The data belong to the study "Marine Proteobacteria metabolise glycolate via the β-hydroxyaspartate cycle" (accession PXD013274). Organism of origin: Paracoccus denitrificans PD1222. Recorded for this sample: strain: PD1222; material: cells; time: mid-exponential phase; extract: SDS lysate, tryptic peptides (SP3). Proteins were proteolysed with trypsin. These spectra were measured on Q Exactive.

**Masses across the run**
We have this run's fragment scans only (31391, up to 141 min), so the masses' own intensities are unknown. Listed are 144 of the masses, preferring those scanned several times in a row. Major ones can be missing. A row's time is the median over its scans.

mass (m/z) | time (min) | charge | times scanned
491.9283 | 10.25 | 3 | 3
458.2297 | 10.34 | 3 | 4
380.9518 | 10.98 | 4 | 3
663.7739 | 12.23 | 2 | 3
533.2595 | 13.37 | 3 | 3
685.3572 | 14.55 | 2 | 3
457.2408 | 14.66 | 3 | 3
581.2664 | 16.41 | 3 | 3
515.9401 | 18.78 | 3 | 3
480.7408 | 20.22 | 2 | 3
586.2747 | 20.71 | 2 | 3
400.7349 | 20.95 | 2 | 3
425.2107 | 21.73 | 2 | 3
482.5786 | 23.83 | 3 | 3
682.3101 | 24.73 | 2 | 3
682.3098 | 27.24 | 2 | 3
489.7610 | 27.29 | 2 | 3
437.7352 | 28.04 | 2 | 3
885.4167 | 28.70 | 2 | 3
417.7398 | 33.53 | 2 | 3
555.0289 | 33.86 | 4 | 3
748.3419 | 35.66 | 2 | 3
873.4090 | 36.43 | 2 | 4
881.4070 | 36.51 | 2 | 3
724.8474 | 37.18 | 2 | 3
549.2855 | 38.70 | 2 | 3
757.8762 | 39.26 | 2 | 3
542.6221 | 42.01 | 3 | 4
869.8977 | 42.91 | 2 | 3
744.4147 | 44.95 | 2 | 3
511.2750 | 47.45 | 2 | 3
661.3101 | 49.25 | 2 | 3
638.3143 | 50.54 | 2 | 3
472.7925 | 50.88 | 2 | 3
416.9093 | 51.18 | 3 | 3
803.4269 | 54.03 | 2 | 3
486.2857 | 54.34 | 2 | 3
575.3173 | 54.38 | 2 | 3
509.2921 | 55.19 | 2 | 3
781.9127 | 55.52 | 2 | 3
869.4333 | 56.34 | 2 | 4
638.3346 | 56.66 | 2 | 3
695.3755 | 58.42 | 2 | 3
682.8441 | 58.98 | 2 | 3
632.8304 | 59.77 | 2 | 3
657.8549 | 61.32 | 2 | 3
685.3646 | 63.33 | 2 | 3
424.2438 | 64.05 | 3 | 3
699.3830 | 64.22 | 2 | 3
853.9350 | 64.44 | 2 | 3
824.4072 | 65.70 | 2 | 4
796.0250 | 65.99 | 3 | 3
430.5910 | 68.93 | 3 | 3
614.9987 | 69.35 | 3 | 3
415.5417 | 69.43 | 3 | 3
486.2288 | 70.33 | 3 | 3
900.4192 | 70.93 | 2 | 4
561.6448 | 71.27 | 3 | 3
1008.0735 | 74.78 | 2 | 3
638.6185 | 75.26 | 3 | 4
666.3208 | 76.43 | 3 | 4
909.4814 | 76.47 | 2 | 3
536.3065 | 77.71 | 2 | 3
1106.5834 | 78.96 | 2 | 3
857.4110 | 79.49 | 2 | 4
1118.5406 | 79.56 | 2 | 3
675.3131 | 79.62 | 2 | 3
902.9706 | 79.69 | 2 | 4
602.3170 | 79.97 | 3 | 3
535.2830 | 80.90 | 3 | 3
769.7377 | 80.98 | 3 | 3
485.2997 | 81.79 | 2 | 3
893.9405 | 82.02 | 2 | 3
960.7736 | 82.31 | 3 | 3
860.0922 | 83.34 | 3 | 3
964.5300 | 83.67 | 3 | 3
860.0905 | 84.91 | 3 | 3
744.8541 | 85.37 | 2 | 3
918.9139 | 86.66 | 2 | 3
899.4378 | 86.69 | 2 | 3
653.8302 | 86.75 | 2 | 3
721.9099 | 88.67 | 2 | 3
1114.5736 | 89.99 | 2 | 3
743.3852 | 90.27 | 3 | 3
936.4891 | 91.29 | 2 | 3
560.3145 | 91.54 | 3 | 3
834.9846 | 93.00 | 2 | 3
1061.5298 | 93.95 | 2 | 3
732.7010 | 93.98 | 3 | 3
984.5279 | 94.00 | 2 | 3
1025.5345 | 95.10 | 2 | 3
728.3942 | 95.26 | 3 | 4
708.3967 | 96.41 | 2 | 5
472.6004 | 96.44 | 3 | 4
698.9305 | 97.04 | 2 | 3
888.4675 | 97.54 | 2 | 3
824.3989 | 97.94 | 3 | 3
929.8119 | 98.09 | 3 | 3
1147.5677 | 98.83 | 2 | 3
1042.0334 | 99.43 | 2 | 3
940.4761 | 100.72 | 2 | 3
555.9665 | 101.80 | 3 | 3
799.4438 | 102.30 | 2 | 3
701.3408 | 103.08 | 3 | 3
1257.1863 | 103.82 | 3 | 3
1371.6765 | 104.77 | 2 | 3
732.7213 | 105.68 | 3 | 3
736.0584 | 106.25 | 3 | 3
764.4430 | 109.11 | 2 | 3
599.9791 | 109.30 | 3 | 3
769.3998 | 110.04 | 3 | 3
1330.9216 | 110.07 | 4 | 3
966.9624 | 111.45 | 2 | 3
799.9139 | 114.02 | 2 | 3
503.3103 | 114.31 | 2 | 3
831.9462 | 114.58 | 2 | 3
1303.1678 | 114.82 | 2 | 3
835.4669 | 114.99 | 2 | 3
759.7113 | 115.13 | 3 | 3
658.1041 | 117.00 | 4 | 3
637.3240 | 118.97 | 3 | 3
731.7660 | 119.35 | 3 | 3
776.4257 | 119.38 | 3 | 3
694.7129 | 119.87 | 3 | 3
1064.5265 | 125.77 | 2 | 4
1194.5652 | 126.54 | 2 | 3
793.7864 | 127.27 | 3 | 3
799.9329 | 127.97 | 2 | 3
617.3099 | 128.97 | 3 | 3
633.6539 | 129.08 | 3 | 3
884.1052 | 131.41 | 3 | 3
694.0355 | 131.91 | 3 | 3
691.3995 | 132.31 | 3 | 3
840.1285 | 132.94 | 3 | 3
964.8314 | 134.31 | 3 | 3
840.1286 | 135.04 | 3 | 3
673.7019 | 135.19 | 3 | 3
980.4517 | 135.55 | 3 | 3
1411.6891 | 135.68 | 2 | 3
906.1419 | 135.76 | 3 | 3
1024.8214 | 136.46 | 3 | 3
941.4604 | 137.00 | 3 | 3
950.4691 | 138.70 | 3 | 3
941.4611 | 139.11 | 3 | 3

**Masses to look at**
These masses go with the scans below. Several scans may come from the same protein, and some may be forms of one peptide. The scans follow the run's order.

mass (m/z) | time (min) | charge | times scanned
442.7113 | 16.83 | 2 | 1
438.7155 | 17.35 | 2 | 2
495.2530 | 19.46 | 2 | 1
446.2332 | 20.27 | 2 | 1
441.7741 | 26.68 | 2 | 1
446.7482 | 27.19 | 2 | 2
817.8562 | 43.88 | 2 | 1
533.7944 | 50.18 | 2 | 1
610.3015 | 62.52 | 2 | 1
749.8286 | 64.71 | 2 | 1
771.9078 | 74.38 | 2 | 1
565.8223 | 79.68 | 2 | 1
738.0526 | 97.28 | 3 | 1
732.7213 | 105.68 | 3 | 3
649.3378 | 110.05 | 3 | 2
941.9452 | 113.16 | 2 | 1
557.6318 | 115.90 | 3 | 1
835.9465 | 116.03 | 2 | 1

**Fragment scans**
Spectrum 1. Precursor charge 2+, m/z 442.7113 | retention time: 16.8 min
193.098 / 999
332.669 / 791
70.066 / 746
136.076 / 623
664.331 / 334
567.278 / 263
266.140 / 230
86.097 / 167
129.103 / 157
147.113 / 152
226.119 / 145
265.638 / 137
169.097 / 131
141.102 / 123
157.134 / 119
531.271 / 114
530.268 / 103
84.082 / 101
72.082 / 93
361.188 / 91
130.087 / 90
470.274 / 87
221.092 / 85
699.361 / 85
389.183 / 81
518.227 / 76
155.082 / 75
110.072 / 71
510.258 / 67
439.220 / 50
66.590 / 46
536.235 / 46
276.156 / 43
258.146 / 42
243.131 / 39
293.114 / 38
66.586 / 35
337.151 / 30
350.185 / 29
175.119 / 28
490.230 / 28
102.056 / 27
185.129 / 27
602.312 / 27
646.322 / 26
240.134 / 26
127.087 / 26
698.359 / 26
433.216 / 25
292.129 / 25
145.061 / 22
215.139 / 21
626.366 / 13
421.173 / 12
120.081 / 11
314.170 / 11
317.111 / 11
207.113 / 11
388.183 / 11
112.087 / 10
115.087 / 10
Proposed peptides: {"GYPGAYEK": "99%"}
Source protein: Phosphoribosylamine--glycine ligase (purD, A1B9A1)
Fragment ions: 70.066 = P immonium, 84.082 = K-NH3 immonium, 102.056 = E immonium, 127.087 = internal PG-CO, 129.103 = y1-H2O, 130.087 = y1-NH3, 136.076 = Y immonium, 147.113 = y1, 155.082 = internal PG, 193.098 = a2, 221.092 = b2, 226.119 = internal PGA, 258.146 = y2-H2O, 276.156 = y2, 292.129 = internal GAY, 293.114 = internal YE, 332.669 = y6^2, 389.183 = internal YPGA, 421.173 = internal GAYE, 439.220 = y3, 510.258 = y4, 518.227 = internal PGAYE, 567.278 = y5, 646.322 = y6-H2O, 664.331 = y6

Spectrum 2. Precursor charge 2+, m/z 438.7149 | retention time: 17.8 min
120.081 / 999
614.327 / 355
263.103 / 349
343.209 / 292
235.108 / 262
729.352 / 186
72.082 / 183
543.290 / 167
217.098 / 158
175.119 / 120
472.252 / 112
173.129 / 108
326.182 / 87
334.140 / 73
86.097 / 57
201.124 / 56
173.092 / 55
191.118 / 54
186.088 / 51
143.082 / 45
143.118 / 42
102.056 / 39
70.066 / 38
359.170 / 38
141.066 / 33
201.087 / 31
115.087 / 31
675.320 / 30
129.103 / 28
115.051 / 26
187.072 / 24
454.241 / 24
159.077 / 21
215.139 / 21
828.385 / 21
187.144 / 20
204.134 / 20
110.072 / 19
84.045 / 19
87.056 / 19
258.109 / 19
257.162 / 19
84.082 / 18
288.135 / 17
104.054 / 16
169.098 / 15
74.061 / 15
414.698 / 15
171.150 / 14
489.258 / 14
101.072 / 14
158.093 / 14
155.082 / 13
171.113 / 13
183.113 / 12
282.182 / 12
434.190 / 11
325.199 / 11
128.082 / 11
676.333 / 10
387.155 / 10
Proposed peptides: {"FDAAEPAR": "99%"}
Source protein: Phosphoribosylamine--glycine ligase (purD, A1B9A1)
Fragment ions: 70.066 = P immonium, 84.045 = E-H2O immonium, 102.056 = E immonium, 115.087 = internal AA-CO, 120.081 = F immonium, 143.082 = internal AA, 158.093 = y1-NH3, 159.077 = internal DA-CO, 169.098 = internal PA, 173.092 = internal AE-CO, 175.119 = y1, 187.072 = internal DA, 201.087 = internal AE, 235.108 = a2, 258.109 = internal DAA, 263.103 = b2, 325.199 = y3-H2O, 326.182 = y3-NH3, 334.140 = b3, 343.209 = y3, 387.155 = internal DAAE, 454.241 = y4-H2O, 472.252 = y4, 543.290 = y5, 614.327 = y6, 729.352 = y7

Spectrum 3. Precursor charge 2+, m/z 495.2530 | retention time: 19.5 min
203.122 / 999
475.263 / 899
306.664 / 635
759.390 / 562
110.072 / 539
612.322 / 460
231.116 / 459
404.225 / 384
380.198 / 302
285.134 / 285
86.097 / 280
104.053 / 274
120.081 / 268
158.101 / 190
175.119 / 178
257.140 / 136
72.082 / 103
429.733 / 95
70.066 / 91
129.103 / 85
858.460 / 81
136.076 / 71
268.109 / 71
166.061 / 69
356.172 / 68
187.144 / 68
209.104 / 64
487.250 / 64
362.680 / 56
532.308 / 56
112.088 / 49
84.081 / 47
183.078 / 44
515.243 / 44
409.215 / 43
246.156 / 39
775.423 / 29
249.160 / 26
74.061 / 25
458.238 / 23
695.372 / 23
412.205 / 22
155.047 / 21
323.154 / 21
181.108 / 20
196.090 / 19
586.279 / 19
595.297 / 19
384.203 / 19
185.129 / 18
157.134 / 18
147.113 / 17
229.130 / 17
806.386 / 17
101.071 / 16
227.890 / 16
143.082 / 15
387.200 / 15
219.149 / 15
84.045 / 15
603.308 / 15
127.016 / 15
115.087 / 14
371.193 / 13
Proposed peptides: {"MVFHAGTAR": "99%"}
Source protein: Phosphoribosylamine--glycine ligase (purD, A1B9A1)
Fragment ions: 72.082 = V immonium, 74.061 = T immonium, 104.053 = M immonium, 110.072 = H immonium, 112.088 = R-NH3 immonium, 120.081 = F immonium, 175.119 = y1, 181.108 = internal HA-CO, 203.122 = a2, 209.104 = internal HA, 229.130 = y2-NH3, 231.116 = b2, 246.156 = y2, 257.140 = internal FH-CO, 285.134 = internal FH, 306.664 = y6^2, 356.172 = internal FHA, 371.193 = y7-H2O^2, 380.198 = y7^2, 384.203 = internal VFH, 387.200 = y4-NH3, 404.225 = y4, 429.733 = y8^2, 458.238 = y5-NH3, 475.263 = y5, 487.250 = a4, 515.243 = b4, 586.279 = b5, 595.297 = y6-NH3, 612.322 = y6, 759.390 = y7, 858.460 = y8

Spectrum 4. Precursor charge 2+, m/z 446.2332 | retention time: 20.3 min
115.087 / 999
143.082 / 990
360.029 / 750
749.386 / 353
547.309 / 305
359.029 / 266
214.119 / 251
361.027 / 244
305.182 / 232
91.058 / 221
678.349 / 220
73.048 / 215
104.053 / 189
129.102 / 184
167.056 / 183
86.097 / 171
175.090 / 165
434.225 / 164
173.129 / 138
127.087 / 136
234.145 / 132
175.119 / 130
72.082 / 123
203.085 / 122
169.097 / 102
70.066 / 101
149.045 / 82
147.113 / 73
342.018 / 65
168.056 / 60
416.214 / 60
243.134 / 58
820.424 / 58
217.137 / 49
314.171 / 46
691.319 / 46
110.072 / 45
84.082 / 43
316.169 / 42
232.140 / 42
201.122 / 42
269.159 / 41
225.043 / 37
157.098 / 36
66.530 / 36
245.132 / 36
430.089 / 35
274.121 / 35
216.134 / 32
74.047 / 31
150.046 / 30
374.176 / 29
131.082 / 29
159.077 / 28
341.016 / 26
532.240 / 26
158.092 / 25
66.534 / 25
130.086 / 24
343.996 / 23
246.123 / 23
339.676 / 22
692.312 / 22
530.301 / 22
Proposed peptides: {"AAAMLEASK": "99%"}
Source protein: Phosphoribosylamine--glycine ligase (purD, A1B9A1)
Fragment ions: 84.082 = K-NH3 immonium, 86.097 = L/I immonium, 104.053 = M immonium, 115.087 = a2, 129.102 = y1-H2O, 130.086 = y1-NH3, 131.082 = internal AS-CO, 143.082 = b2, 147.113 = y1, 159.077 = internal AS, 175.090 = internal AM-CO, 203.085 = internal AM, 214.119 = b3, 216.134 = y2-H2O, 217.137 = internal ML-CO, 234.145 = y2, 243.134 = internal LE, 245.132 = internal ML, 274.121 = internal AAM, 305.182 = y3, 314.171 = internal LEA, 316.169 = internal AML, 339.676 = y6^2, 374.176 = internal MLE, 416.214 = y4-H2O, 434.225 = y4, 547.309 = y5, 678.349 = y6, 749.386 = y7, 820.424 = y8

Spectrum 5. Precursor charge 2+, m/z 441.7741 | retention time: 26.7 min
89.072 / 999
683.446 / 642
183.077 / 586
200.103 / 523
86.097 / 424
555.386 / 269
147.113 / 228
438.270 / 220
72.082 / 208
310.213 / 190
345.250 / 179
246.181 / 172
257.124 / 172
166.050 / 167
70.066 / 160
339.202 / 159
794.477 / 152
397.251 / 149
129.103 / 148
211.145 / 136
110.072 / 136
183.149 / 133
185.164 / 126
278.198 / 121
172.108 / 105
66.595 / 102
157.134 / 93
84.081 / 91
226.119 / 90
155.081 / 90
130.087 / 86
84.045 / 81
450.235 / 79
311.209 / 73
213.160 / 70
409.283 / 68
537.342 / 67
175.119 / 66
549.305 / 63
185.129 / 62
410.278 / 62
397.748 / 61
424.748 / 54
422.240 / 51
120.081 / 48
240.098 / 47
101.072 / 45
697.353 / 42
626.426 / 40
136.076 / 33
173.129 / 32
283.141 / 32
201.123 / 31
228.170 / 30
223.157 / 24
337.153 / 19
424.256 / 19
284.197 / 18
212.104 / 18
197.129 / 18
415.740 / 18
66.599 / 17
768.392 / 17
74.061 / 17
Proposed peptides: {"AQGAPIVVK": "99%"}
Source protein: Phosphoribosylamine--glycine ligase (purD, A1B9A1)
Fragment ions: 70.066 = P immonium, 72.082 = V immonium, 84.045 = Q-NH3 immonium, 84.081 = K-NH3 immonium, 86.097 = L/I immonium, 101.072 = Q immonium, 129.103 = y1-H2O, 130.087 = y1-NH3, 147.113 = y1, 172.108 = a2, 183.077 = b2-NH3, 183.149 = internal PI-CO, 185.164 = internal IV-CO, 200.103 = b2, 211.145 = internal PI, 213.160 = internal IV, 226.119 = internal GAP, 228.170 = y2-H2O, 240.098 = b3-NH3, 246.181 = y2, 257.124 = b3, 278.198 = y5^2, 310.213 = internal PIV, 339.202 = internal GAPI, 345.250 = y3, 409.283 = internal PIVV, 555.386 = y5, 626.426 = y6, 683.446 = y7, 794.477 = y8-NH3

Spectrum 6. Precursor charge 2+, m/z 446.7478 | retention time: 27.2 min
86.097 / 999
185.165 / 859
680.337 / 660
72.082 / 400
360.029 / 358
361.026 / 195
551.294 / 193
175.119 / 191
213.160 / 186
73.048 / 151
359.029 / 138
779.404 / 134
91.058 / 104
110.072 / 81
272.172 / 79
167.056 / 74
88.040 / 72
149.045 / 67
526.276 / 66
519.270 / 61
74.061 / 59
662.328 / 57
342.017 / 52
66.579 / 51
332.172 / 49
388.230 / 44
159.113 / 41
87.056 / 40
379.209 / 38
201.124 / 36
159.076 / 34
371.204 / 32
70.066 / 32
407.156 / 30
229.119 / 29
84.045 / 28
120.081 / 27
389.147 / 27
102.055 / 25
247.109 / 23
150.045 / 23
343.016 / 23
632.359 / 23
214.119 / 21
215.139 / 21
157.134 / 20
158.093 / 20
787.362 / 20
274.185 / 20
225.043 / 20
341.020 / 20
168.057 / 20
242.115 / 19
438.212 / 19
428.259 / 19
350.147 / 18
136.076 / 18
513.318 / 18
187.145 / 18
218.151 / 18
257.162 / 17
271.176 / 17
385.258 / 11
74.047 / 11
Proposed peptides: {"LVEYNVR": "99%"}
Source protein: Phosphoribosylamine--glycine ligase (purD, A1B9A1)
Fragment ions: 72.082 = V immonium, 84.045 = E-H2O immonium, 86.097 = L/I immonium, 87.056 = N immonium, 102.055 = E immonium, 136.076 = Y immonium, 158.093 = y1-NH3, 175.119 = y1, 185.165 = a2, 201.124 = internal VE-CO, 213.160 = b2, 214.119 = internal NV, 229.119 = internal VE, 257.162 = y2-NH3, 274.185 = y2, 371.204 = y3-NH3, 388.230 = y3, 389.147 = internal EYN-H2O, 407.156 = internal EYN, 551.294 = y4, 662.328 = y5-H2O, 680.337 = y5, 779.404 = y6

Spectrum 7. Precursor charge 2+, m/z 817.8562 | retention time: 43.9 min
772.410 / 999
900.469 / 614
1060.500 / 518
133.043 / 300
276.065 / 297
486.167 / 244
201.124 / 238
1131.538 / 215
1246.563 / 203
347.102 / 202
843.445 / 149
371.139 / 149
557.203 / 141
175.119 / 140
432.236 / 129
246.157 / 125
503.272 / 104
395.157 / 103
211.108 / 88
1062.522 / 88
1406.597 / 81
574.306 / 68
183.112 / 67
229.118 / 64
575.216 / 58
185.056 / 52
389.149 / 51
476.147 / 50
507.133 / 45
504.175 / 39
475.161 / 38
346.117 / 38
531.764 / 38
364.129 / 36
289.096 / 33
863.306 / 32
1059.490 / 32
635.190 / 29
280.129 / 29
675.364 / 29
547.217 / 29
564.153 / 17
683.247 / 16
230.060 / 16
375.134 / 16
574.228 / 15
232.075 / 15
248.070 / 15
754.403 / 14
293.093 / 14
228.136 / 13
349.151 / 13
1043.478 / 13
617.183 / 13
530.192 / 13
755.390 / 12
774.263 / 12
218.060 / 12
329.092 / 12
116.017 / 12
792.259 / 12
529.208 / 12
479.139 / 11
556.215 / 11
Proposed peptides: {"EVC[Carbamidomethyl]DAC[Carbamidomethyl]GAPTAAWAR": "99%"}
Source protein: Phosphoribosylamine--glycine ligase (purD, A1B9A1)
Fragment ions: 133.043 = C(cam) immonium, 175.119 = y1, 201.124 = a2, 211.108 = b2-H2O, 218.060 = internal C[Carbamidomethyl]G, 229.118 = b2, 232.075 = internal AC[Carbamidomethyl], 246.157 = y2, 248.070 = internal C[Carbamidomethyl]D-CO, 276.065 = internal C[Carbamidomethyl]D, 289.096 = internal AC[Carbamidomethyl]G, 347.102 = internal C[Carbamidomethyl]DA, 371.139 = b3-H2O, 375.134 = internal VC[Carbamidomethyl]D, 389.149 = b3, 432.236 = y3, 486.167 = b4-H2O, 503.272 = y4, 504.175 = b4, 507.133 = internal C[Carbamidomethyl]DAC[Carbamidomethyl], 547.217 = a5, 557.203 = b5-H2O, 574.306 = y5, 575.216 = b5, 675.364 = y6, 754.403 = y7-H2O, 755.390 = y7-NH3, 772.410 = y7, 774.263 = b7-H2O, 792.259 = b7, 843.445 = y8, 863.306 = b8, 900.469 = y9, 1043.478 = y10-NH3, 1060.500 = y10, 1131.538 = y11, 1246.563 = y12, 1406.597 = y13

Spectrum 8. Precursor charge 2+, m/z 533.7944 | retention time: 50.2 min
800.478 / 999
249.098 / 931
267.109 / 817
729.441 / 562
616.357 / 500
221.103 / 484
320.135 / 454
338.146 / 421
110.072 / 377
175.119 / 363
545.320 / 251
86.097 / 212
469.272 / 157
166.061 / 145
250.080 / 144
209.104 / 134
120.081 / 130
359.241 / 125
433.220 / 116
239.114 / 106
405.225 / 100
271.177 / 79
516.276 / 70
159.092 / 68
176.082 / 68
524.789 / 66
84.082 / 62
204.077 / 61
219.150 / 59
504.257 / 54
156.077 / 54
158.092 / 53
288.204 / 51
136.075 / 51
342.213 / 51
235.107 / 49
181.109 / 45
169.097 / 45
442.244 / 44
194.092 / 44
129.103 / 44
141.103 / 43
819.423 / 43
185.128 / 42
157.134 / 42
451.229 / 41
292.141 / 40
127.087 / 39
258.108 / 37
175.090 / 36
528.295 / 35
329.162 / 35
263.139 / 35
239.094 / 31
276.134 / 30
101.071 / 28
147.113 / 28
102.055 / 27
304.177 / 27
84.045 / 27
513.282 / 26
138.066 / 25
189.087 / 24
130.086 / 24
Proposed peptides: {"EHALAWAIR": "99%"}
Source protein: Phosphoribosylamine--glycine ligase (purD, A1B9A1)
Fragment ions: 84.045 = E-H2O immonium, 86.097 = L/I immonium, 102.055 = a1, 110.072 = H immonium, 157.134 = internal AL-CO, 158.092 = y1-NH3, 159.092 = W immonium, 175.119 = y1, 181.109 = internal HA-CO, 185.128 = internal AL, 209.104 = internal HA, 239.114 = a2, 249.098 = b2-H2O, 267.109 = b2, 271.177 = y2-NH3, 288.204 = y2, 320.135 = b3-H2O, 329.162 = internal AWA, 338.146 = b3, 342.213 = y3-NH3, 359.241 = y3, 433.220 = b4-H2O, 442.244 = internal ALAW, 451.229 = b4, 469.272 = y8^2, 504.257 = b5-H2O, 524.789 = precursor-H2O^2, 528.295 = y4-NH3, 545.320 = y4, 616.357 = y5, 729.441 = y6, 800.478 = y7

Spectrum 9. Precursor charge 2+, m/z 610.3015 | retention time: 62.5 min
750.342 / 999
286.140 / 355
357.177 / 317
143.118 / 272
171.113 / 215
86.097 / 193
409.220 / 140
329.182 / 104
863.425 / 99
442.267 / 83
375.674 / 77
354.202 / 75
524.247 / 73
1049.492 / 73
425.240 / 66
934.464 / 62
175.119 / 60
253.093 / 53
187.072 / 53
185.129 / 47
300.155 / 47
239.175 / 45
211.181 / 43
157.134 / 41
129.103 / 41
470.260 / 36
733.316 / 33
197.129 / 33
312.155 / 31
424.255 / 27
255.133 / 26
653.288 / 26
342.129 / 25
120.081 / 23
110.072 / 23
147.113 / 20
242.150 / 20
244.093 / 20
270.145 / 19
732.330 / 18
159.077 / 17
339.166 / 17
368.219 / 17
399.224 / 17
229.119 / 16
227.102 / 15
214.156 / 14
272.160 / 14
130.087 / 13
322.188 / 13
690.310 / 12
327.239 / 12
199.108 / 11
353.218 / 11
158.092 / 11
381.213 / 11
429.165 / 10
Proposed peptides: {"GLDALPEDSFR": "99%"}
Source protein: Phosphoribosylamine--glycine ligase (purD, A1B9A1)
Fragment ions: 86.097 = L/I immonium, 120.081 = F immonium, 143.118 = a2, 157.134 = internal AL-CO, 158.092 = y1-NH3, 159.077 = internal DA-CO, 171.113 = b2, 175.119 = y1, 185.129 = internal AL, 187.072 = internal DA, 199.108 = internal PE-CO, 227.102 = internal PE, 229.119 = internal LD, 286.140 = b3, 300.155 = internal LDA, 322.188 = y2, 329.182 = a4, 339.166 = b4-H2O, 342.129 = internal PED, 357.177 = b4, 375.674 = y6^2, 409.220 = y3, 429.165 = internal PEDS, 442.267 = a5, 470.260 = b5, 524.247 = y4, 653.288 = y5, 732.330 = y6-H2O, 733.316 = y6-NH3, 750.342 = y6, 863.425 = y7, 934.464 = y8, 1049.492 = y9

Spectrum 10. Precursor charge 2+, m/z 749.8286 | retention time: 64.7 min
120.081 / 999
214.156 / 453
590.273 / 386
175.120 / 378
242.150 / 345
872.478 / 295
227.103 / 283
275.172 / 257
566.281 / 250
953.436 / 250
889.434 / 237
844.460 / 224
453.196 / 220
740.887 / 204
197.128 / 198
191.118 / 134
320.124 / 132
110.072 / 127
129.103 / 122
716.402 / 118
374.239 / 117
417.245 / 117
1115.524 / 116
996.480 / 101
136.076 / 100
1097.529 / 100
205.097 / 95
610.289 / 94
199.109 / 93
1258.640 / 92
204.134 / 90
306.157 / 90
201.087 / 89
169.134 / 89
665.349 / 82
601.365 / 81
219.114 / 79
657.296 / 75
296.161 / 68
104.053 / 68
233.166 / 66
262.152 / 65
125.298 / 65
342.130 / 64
Proposed peptides: {"FGDPEC[Carbamidomethyl]QVLM[Oxidation]MR": "80%", "FGDPEC[Carbamidomethyl]QVLMM[Oxidation]R": "15%"}
Source protein: Phosphoribosylamine--glycine ligase (purD, A1B9A1)
Fragment ions (best match): 104.053 = M immonium, 120.081 = F immonium, 175.120 = y1, 205.097 = b2, 306.157 = y2, 320.124 = b3, 342.130 = internal DPE, 453.196 = y3, 566.281 = y4, 590.273 = y9^2, 665.349 = y5, 889.434 = y7-CH4SO, 953.436 = y7

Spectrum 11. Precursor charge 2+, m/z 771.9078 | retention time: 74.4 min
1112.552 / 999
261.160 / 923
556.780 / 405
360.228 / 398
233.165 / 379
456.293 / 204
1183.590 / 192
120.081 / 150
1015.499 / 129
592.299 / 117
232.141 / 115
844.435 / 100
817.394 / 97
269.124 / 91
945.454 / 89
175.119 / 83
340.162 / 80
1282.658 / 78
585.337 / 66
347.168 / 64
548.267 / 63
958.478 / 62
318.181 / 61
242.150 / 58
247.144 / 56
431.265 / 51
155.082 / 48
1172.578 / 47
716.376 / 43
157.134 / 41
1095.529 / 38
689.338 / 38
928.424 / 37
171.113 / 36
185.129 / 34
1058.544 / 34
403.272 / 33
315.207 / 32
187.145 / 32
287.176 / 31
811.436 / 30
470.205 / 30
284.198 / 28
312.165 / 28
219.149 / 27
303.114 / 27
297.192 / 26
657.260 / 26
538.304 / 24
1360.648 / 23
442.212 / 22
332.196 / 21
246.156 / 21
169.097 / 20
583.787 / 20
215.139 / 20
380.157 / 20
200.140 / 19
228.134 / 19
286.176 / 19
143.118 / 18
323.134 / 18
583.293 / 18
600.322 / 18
Proposed peptides: {"LFVAPGNAGMEPLAR": "99%"}
Source protein: Phosphoribosylamine--glycine ligase (purD, A1B9A1)
Fragment ions: 120.081 = F immonium, 143.118 = internal VA-CO, 155.082 = internal PG, 157.134 = internal LA-CO, 169.097 = internal AP, 171.113 = internal VA, 175.119 = y1, 185.129 = internal LA, 219.149 = internal FV-CO, 233.165 = a2, 246.156 = y2, 247.144 = internal FV, 261.160 = b2, 269.124 = internal PGN, 318.181 = internal FVA, 340.162 = internal APGN, 360.228 = b3, 403.272 = a4, 431.265 = b4, 456.293 = y4, 548.267 = y11-NH3^2, 556.780 = y11^2, 583.293 = y12-H2O^2, 583.787 = y12-NH3^2, 585.337 = b6, 592.299 = y12^2, 716.376 = y6, 844.435 = y8, 958.478 = b10, 1015.499 = y10, 1095.529 = y11-NH3, 1112.552 = y11, 1183.590 = y12, 1282.658 = y13

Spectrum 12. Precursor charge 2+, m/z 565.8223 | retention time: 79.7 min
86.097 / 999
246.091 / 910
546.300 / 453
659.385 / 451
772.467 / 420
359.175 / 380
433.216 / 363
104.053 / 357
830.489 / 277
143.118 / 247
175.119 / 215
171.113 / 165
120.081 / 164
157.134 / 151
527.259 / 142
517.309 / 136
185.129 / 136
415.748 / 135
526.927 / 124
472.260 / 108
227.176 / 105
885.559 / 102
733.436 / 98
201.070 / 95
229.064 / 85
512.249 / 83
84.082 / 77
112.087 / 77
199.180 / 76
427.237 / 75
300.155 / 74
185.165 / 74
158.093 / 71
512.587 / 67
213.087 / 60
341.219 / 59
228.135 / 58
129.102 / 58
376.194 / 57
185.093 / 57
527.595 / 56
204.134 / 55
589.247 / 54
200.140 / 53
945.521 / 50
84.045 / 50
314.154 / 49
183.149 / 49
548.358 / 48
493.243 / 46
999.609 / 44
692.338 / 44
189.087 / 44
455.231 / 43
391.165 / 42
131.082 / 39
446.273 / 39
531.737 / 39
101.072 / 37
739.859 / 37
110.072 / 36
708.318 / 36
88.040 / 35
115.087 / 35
Proposed peptides: {"MNILILGSGGR": "99%"}
Source protein: Phosphoribosylamine--glycine ligase (purD, A1B9A1)
Fragment ions: 86.097 = L/I immonium, 104.053 = M immonium, 112.087 = R-NH3 immonium, 143.118 = internal LG-CO, 158.093 = y1-NH3, 171.113 = internal LG, 175.119 = y1, 199.180 = internal IL-CO, 200.140 = internal NI-CO, 227.176 = internal IL, 228.135 = internal NI, 229.064 = b2-NH3, 246.091 = b2, 341.219 = internal NIL, 359.175 = b3, 376.194 = y4, 433.216 = y5, 455.231 = b4-NH3, 472.260 = b4, 546.300 = y6, 659.385 = y7, 772.467 = y8, 885.559 = y9

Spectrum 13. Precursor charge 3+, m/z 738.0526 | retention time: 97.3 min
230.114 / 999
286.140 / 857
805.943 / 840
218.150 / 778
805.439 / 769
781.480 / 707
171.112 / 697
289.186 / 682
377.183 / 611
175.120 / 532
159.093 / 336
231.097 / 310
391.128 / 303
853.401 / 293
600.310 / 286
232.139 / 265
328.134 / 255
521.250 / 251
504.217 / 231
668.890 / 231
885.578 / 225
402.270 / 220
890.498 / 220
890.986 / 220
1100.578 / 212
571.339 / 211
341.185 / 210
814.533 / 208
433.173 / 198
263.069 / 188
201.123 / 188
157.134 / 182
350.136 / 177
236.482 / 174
Proposed peptides: {"LGDM[Oxidation]AVSWAQDHALTVVLAAK": "99%"}
Source protein: Phosphoribosylamine--glycine ligase (purD, A1B9A1)
Fragment ions: 159.093 = W immonium, 171.112 = b2, 201.123 = y2-NH3, 218.150 = y2, 263.069 = internal DM[Oxidation], 286.140 = b3, 289.186 = y3, 391.128 = internal GDM[Oxidation]A, 402.270 = y4, 433.173 = b4, 504.217 = b5, 668.890 = y13^2, 805.439 = y15^2, 805.943 = y15^2 13C, 814.533 = y8, 885.578 = y9, 890.498 = y17^2

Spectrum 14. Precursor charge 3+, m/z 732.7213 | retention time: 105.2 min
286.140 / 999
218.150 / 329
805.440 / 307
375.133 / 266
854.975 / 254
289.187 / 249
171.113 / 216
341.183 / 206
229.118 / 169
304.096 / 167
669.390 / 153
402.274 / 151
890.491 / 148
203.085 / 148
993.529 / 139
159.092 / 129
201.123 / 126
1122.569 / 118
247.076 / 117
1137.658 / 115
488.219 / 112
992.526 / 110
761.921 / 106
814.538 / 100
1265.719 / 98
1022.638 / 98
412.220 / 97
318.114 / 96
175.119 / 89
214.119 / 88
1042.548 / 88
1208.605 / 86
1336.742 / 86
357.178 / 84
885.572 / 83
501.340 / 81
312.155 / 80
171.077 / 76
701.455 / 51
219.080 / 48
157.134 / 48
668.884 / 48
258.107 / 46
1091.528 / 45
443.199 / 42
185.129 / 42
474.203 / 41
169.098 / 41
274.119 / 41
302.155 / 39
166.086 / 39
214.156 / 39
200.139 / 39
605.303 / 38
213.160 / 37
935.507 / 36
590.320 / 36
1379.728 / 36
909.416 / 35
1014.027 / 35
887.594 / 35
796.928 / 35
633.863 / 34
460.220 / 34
Relative to scan 13, this peptide measures about 15.99 Da lighter. Shared peaks include that scan's y2, y3, y4, y8, y9, y13^2, y15^2 and y17^2. Moved by the same mass: scan 13's b5 to 488.219.
Proposed peptides: {"LGDMAVSWAQDHALTVVLAAK": "99%"}
Source protein: Phosphoribosylamine--glycine ligase (purD, A1B9A1)
Fragment ions: 157.134 = internal AL-CO, 159.092 = W immonium, 171.113 = b2, 185.129 = internal AL, 200.139 = y2-H2O, 201.123 = y2-NH3, 203.085 = internal MA, 213.160 = internal VL, 218.150 = y2, 219.080 = internal DM-CO, 247.076 = internal DM, 274.119 = internal SW, 286.140 = b3, 289.187 = y3, 302.155 = internal MAV, 304.096 = internal GDM, 318.114 = internal DMA, 375.133 = internal GDMA, 402.274 = y4, 460.220 = a5, 488.219 = b5, 501.340 = y5, 668.884 = y13^2, 701.455 = y7, 761.921 = y14^2, 796.928 = y15-NH3^2, 805.440 = y15^2, 814.538 = y8, 854.975 = y16^2, 885.572 = y9, 890.491 = y17^2, 1022.638 = y10, 1137.658 = y11, 1265.719 = y12

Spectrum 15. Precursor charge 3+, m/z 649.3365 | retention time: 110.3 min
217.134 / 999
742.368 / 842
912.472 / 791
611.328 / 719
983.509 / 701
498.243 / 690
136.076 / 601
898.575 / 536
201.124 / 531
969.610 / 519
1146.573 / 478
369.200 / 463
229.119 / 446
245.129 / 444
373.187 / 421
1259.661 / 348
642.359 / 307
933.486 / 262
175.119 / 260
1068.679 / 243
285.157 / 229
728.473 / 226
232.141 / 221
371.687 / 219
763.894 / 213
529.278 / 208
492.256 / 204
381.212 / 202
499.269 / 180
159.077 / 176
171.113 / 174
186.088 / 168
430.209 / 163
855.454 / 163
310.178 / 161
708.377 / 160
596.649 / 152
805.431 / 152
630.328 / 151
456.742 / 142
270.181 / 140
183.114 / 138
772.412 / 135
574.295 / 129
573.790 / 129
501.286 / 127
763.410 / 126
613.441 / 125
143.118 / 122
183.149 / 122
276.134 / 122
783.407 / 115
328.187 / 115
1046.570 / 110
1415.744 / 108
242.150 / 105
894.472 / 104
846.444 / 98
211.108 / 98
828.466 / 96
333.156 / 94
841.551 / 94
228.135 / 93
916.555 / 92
Proposed peptides: {"GTPFQGVLYAGLMIEHGR": "99%"}
Source protein: Phosphoribosylamine--glycine ligase (purD, A1B9A1)
Fragment ions: 136.076 = Y immonium, 143.118 = internal GL-CO, 159.077 = b2, 171.113 = internal GL, 175.119 = y1, 186.088 = internal QG, 217.134 = internal PF-CO, 228.135 = a3, 232.141 = y2, 242.150 = internal AGL, 245.129 = internal PF, 270.181 = internal GVL, 276.134 = internal FQ, 285.157 = internal QGV, 333.156 = internal FQG, 369.200 = y3, 371.687 = y6^2, 373.187 = internal PFQ, 430.209 = internal PFQG, 456.742 = y8^2, 492.256 = y9^2, 498.243 = y4, 529.278 = internal PFQGV, 573.790 = y10^2, 574.295 = y10^2 13C, 596.649 = y16^3, 611.328 = y5, 630.328 = y11^2, 642.359 = internal PFQGVL, 708.377 = y13^2, 742.368 = y6, 763.410 = y14-H2O^2, 763.894 = y14-NH3^2, 772.412 = y14^2, 783.407 = b8-NH3, 855.454 = y7, 894.472 = y16^2, 912.472 = y8, 983.509 = y9, 1146.573 = y10, 1259.661 = y11, 1415.744 = y13

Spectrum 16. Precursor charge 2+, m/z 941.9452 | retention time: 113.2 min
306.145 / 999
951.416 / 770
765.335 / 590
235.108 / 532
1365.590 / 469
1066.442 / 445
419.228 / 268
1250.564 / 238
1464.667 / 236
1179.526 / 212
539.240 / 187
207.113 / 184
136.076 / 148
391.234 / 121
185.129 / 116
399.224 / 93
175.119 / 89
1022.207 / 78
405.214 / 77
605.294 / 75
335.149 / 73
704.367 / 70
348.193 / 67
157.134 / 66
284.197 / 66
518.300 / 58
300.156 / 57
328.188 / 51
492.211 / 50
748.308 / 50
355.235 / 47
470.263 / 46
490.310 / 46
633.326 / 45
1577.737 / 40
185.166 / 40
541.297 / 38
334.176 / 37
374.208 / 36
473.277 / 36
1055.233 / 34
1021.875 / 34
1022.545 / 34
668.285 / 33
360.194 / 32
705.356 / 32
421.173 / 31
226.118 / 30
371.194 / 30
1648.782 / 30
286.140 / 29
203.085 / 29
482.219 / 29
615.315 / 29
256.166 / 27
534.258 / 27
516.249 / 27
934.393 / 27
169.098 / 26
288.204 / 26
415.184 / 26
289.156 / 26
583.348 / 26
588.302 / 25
Proposed peptides: {"AYALVDAIDWPEGFC[Carbamidomethyl]R": "99%"}
Source protein: Phosphoribosylamine--glycine ligase (purD, A1B9A1)
Fragment ions: 136.076 = Y immonium, 157.134 = internal AL-CO, 175.119 = y1, 185.129 = internal AL, 207.113 = a2, 235.108 = b2, 284.197 = internal ALV, 286.140 = internal VDA, 300.156 = internal DAI, 306.145 = b3, 328.188 = internal LVD, 335.149 = y2, 348.193 = internal YAL, 391.234 = a4, 399.224 = internal ALVD, 415.184 = internal DAID, 419.228 = b4, 482.219 = y3, 518.300 = b5, 539.240 = y4, 615.315 = b6-H2O, 633.326 = b6, 668.285 = y5, 704.367 = b7, 748.308 = y6-NH3, 765.335 = y6, 934.393 = y7-NH3, 951.416 = y7, 1066.442 = y8, 1179.526 = y9, 1250.564 = y10, 1365.590 = y11, 1464.667 = y12, 1577.737 = y13, 1648.782 = y14

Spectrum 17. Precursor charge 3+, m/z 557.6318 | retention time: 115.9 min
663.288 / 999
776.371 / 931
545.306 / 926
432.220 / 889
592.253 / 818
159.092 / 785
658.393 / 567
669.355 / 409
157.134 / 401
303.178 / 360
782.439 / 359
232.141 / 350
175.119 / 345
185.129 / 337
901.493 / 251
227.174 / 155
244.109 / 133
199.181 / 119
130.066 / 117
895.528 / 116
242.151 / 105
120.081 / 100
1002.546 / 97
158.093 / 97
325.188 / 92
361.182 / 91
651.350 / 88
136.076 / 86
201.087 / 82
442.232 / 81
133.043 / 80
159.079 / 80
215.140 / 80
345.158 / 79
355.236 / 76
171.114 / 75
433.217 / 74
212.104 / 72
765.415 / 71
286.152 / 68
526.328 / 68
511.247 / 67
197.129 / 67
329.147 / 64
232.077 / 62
Proposed peptides: {"LGAQALDLILAC[Carbamidomethyl]AEGR": "90%"}
Source protein: Phosphoribosylamine--glycine ligase (purD, A1B9A1)
Fragment ions: 133.043 = C(cam) immonium, 158.093 = y1-NH3, 171.114 = b2, 175.119 = y1, 199.181 = internal LI-CO, 201.087 = internal AE, 227.174 = internal LI, 232.077 = internal AC[Carbamidomethyl], 232.141 = y2, 242.151 = b3, 345.158 = internal LAC[Carbamidomethyl], 361.182 = y3, 432.220 = y4, 592.253 = y5, 651.350 = y12^2, 663.288 = y6, 669.355 = b7, 765.415 = b8-NH3, 776.371 = y7, 782.439 = b8, 895.528 = b9, 1002.546 = y9
Probably mixed in: LAEAGILTGWIIEQR (3+), giving 185.129 = b2, 303.178 = y2, 442.232 = b5, 545.306 = y4, 658.393 = y5, 901.493 = y7

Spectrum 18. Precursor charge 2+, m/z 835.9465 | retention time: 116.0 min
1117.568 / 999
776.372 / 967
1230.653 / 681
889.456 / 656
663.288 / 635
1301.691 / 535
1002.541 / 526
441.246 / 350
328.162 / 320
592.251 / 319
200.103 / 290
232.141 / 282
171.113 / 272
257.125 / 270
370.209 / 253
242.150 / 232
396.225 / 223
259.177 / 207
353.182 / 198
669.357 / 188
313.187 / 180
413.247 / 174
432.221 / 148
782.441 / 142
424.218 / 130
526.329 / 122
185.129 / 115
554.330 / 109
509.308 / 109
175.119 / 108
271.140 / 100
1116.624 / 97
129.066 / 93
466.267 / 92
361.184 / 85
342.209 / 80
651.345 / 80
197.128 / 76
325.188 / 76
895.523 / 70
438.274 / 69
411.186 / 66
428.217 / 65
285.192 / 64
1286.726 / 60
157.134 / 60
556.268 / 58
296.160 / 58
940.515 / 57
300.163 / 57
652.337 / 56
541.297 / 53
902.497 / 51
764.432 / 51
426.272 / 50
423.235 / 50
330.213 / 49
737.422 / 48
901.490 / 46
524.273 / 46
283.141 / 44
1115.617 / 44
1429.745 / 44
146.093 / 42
Same neutral mass as scan 17, at another charge and at about the same time. The peaks in common include scan 17's y2, y3, y4, y5, y6, y7, y9 and y12^2.
Proposed peptides: {"LGAQALDLILAC[Carbamidomethyl]AEGR": "99%"}
Source protein: Phosphoribosylamine--glycine ligase (purD, A1B9A1)
Fragment ions: 129.066 = internal GA, 157.134 = internal AL-CO, 171.113 = b2, 175.119 = y1, 185.129 = internal AL, 200.103 = internal AQ, 232.141 = y2, 242.150 = b3, 257.125 = internal GAQ, 271.140 = internal AQA, 313.187 = internal QAL, 328.162 = internal GAQA, 353.182 = b4-NH3, 361.184 = y3, 370.209 = b4, 423.235 = b5-H2O, 424.218 = b5-NH3, 428.217 = internal QALD, 432.221 = y4, 441.246 = b5, 554.330 = b6, 592.251 = y5, 651.345 = y12^2, 652.337 = b7-NH3, 663.288 = y6, 669.357 = b7, 764.432 = b8-H2O, 776.372 = y7, 782.441 = b8, 889.456 = y8, 895.523 = b9, 1002.541 = y9, 1117.568 = y10, 1230.653 = y11, 1301.691 = y12, 1429.745 = y13

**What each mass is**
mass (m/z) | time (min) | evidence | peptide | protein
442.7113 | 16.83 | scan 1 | GYPGAYEK | purD
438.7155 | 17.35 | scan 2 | FDAAEPAR | purD
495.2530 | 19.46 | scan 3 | MVFHAGTAR | purD
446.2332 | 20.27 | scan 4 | AAAMLEASK | purD
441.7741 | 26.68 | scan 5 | AQGAPIVVK | purD
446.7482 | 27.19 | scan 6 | LVEYNVR | purD
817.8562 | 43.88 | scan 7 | EVC[Carbamidomethyl]DAC[Carbamidomethyl]GAPTAAWAR | purD
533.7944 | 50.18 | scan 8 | EHALAWAIR | purD
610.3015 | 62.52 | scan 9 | GLDALPEDSFR | purD
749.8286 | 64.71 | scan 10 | FGDPEC[Carbamidomethyl]QVLM[Oxidation]MR (site uncertain) | purD
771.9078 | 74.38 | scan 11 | LFVAPGNAGMEPLAR | purD
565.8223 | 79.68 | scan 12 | MNILILGSGGR | purD
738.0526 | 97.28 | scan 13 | LGDM[Oxidation]AVSWAQDHALTVVLAAK | purD
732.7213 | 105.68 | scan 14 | LGDMAVSWAQDHALTVVLAAK | purD
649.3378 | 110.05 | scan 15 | GTPFQGVLYAGLMIEHGR | purD
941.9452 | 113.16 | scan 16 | AYALVDAIDWPEGFC[Carbamidomethyl]R | purD
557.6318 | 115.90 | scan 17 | LGAQALDLILAC[Carbamidomethyl]AEGR | purD
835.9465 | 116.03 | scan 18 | LGAQALDLILAC[Carbamidomethyl]AEGR | purD

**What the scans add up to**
- Scans 1, 2, 3, 4, 5, 6, 7, 8, 9, 10, 11, 12, 13, 14, 15, 16, 17 and 18: 16 peptides of Phosphoribosylamine--glycine ligase (purD, A1B9A1). These scans cover residues 1-20, 28-42, 95-103, 108-130, 135-143, 260-277, 280-343, 349-368 and 397-412 of its 420 residues.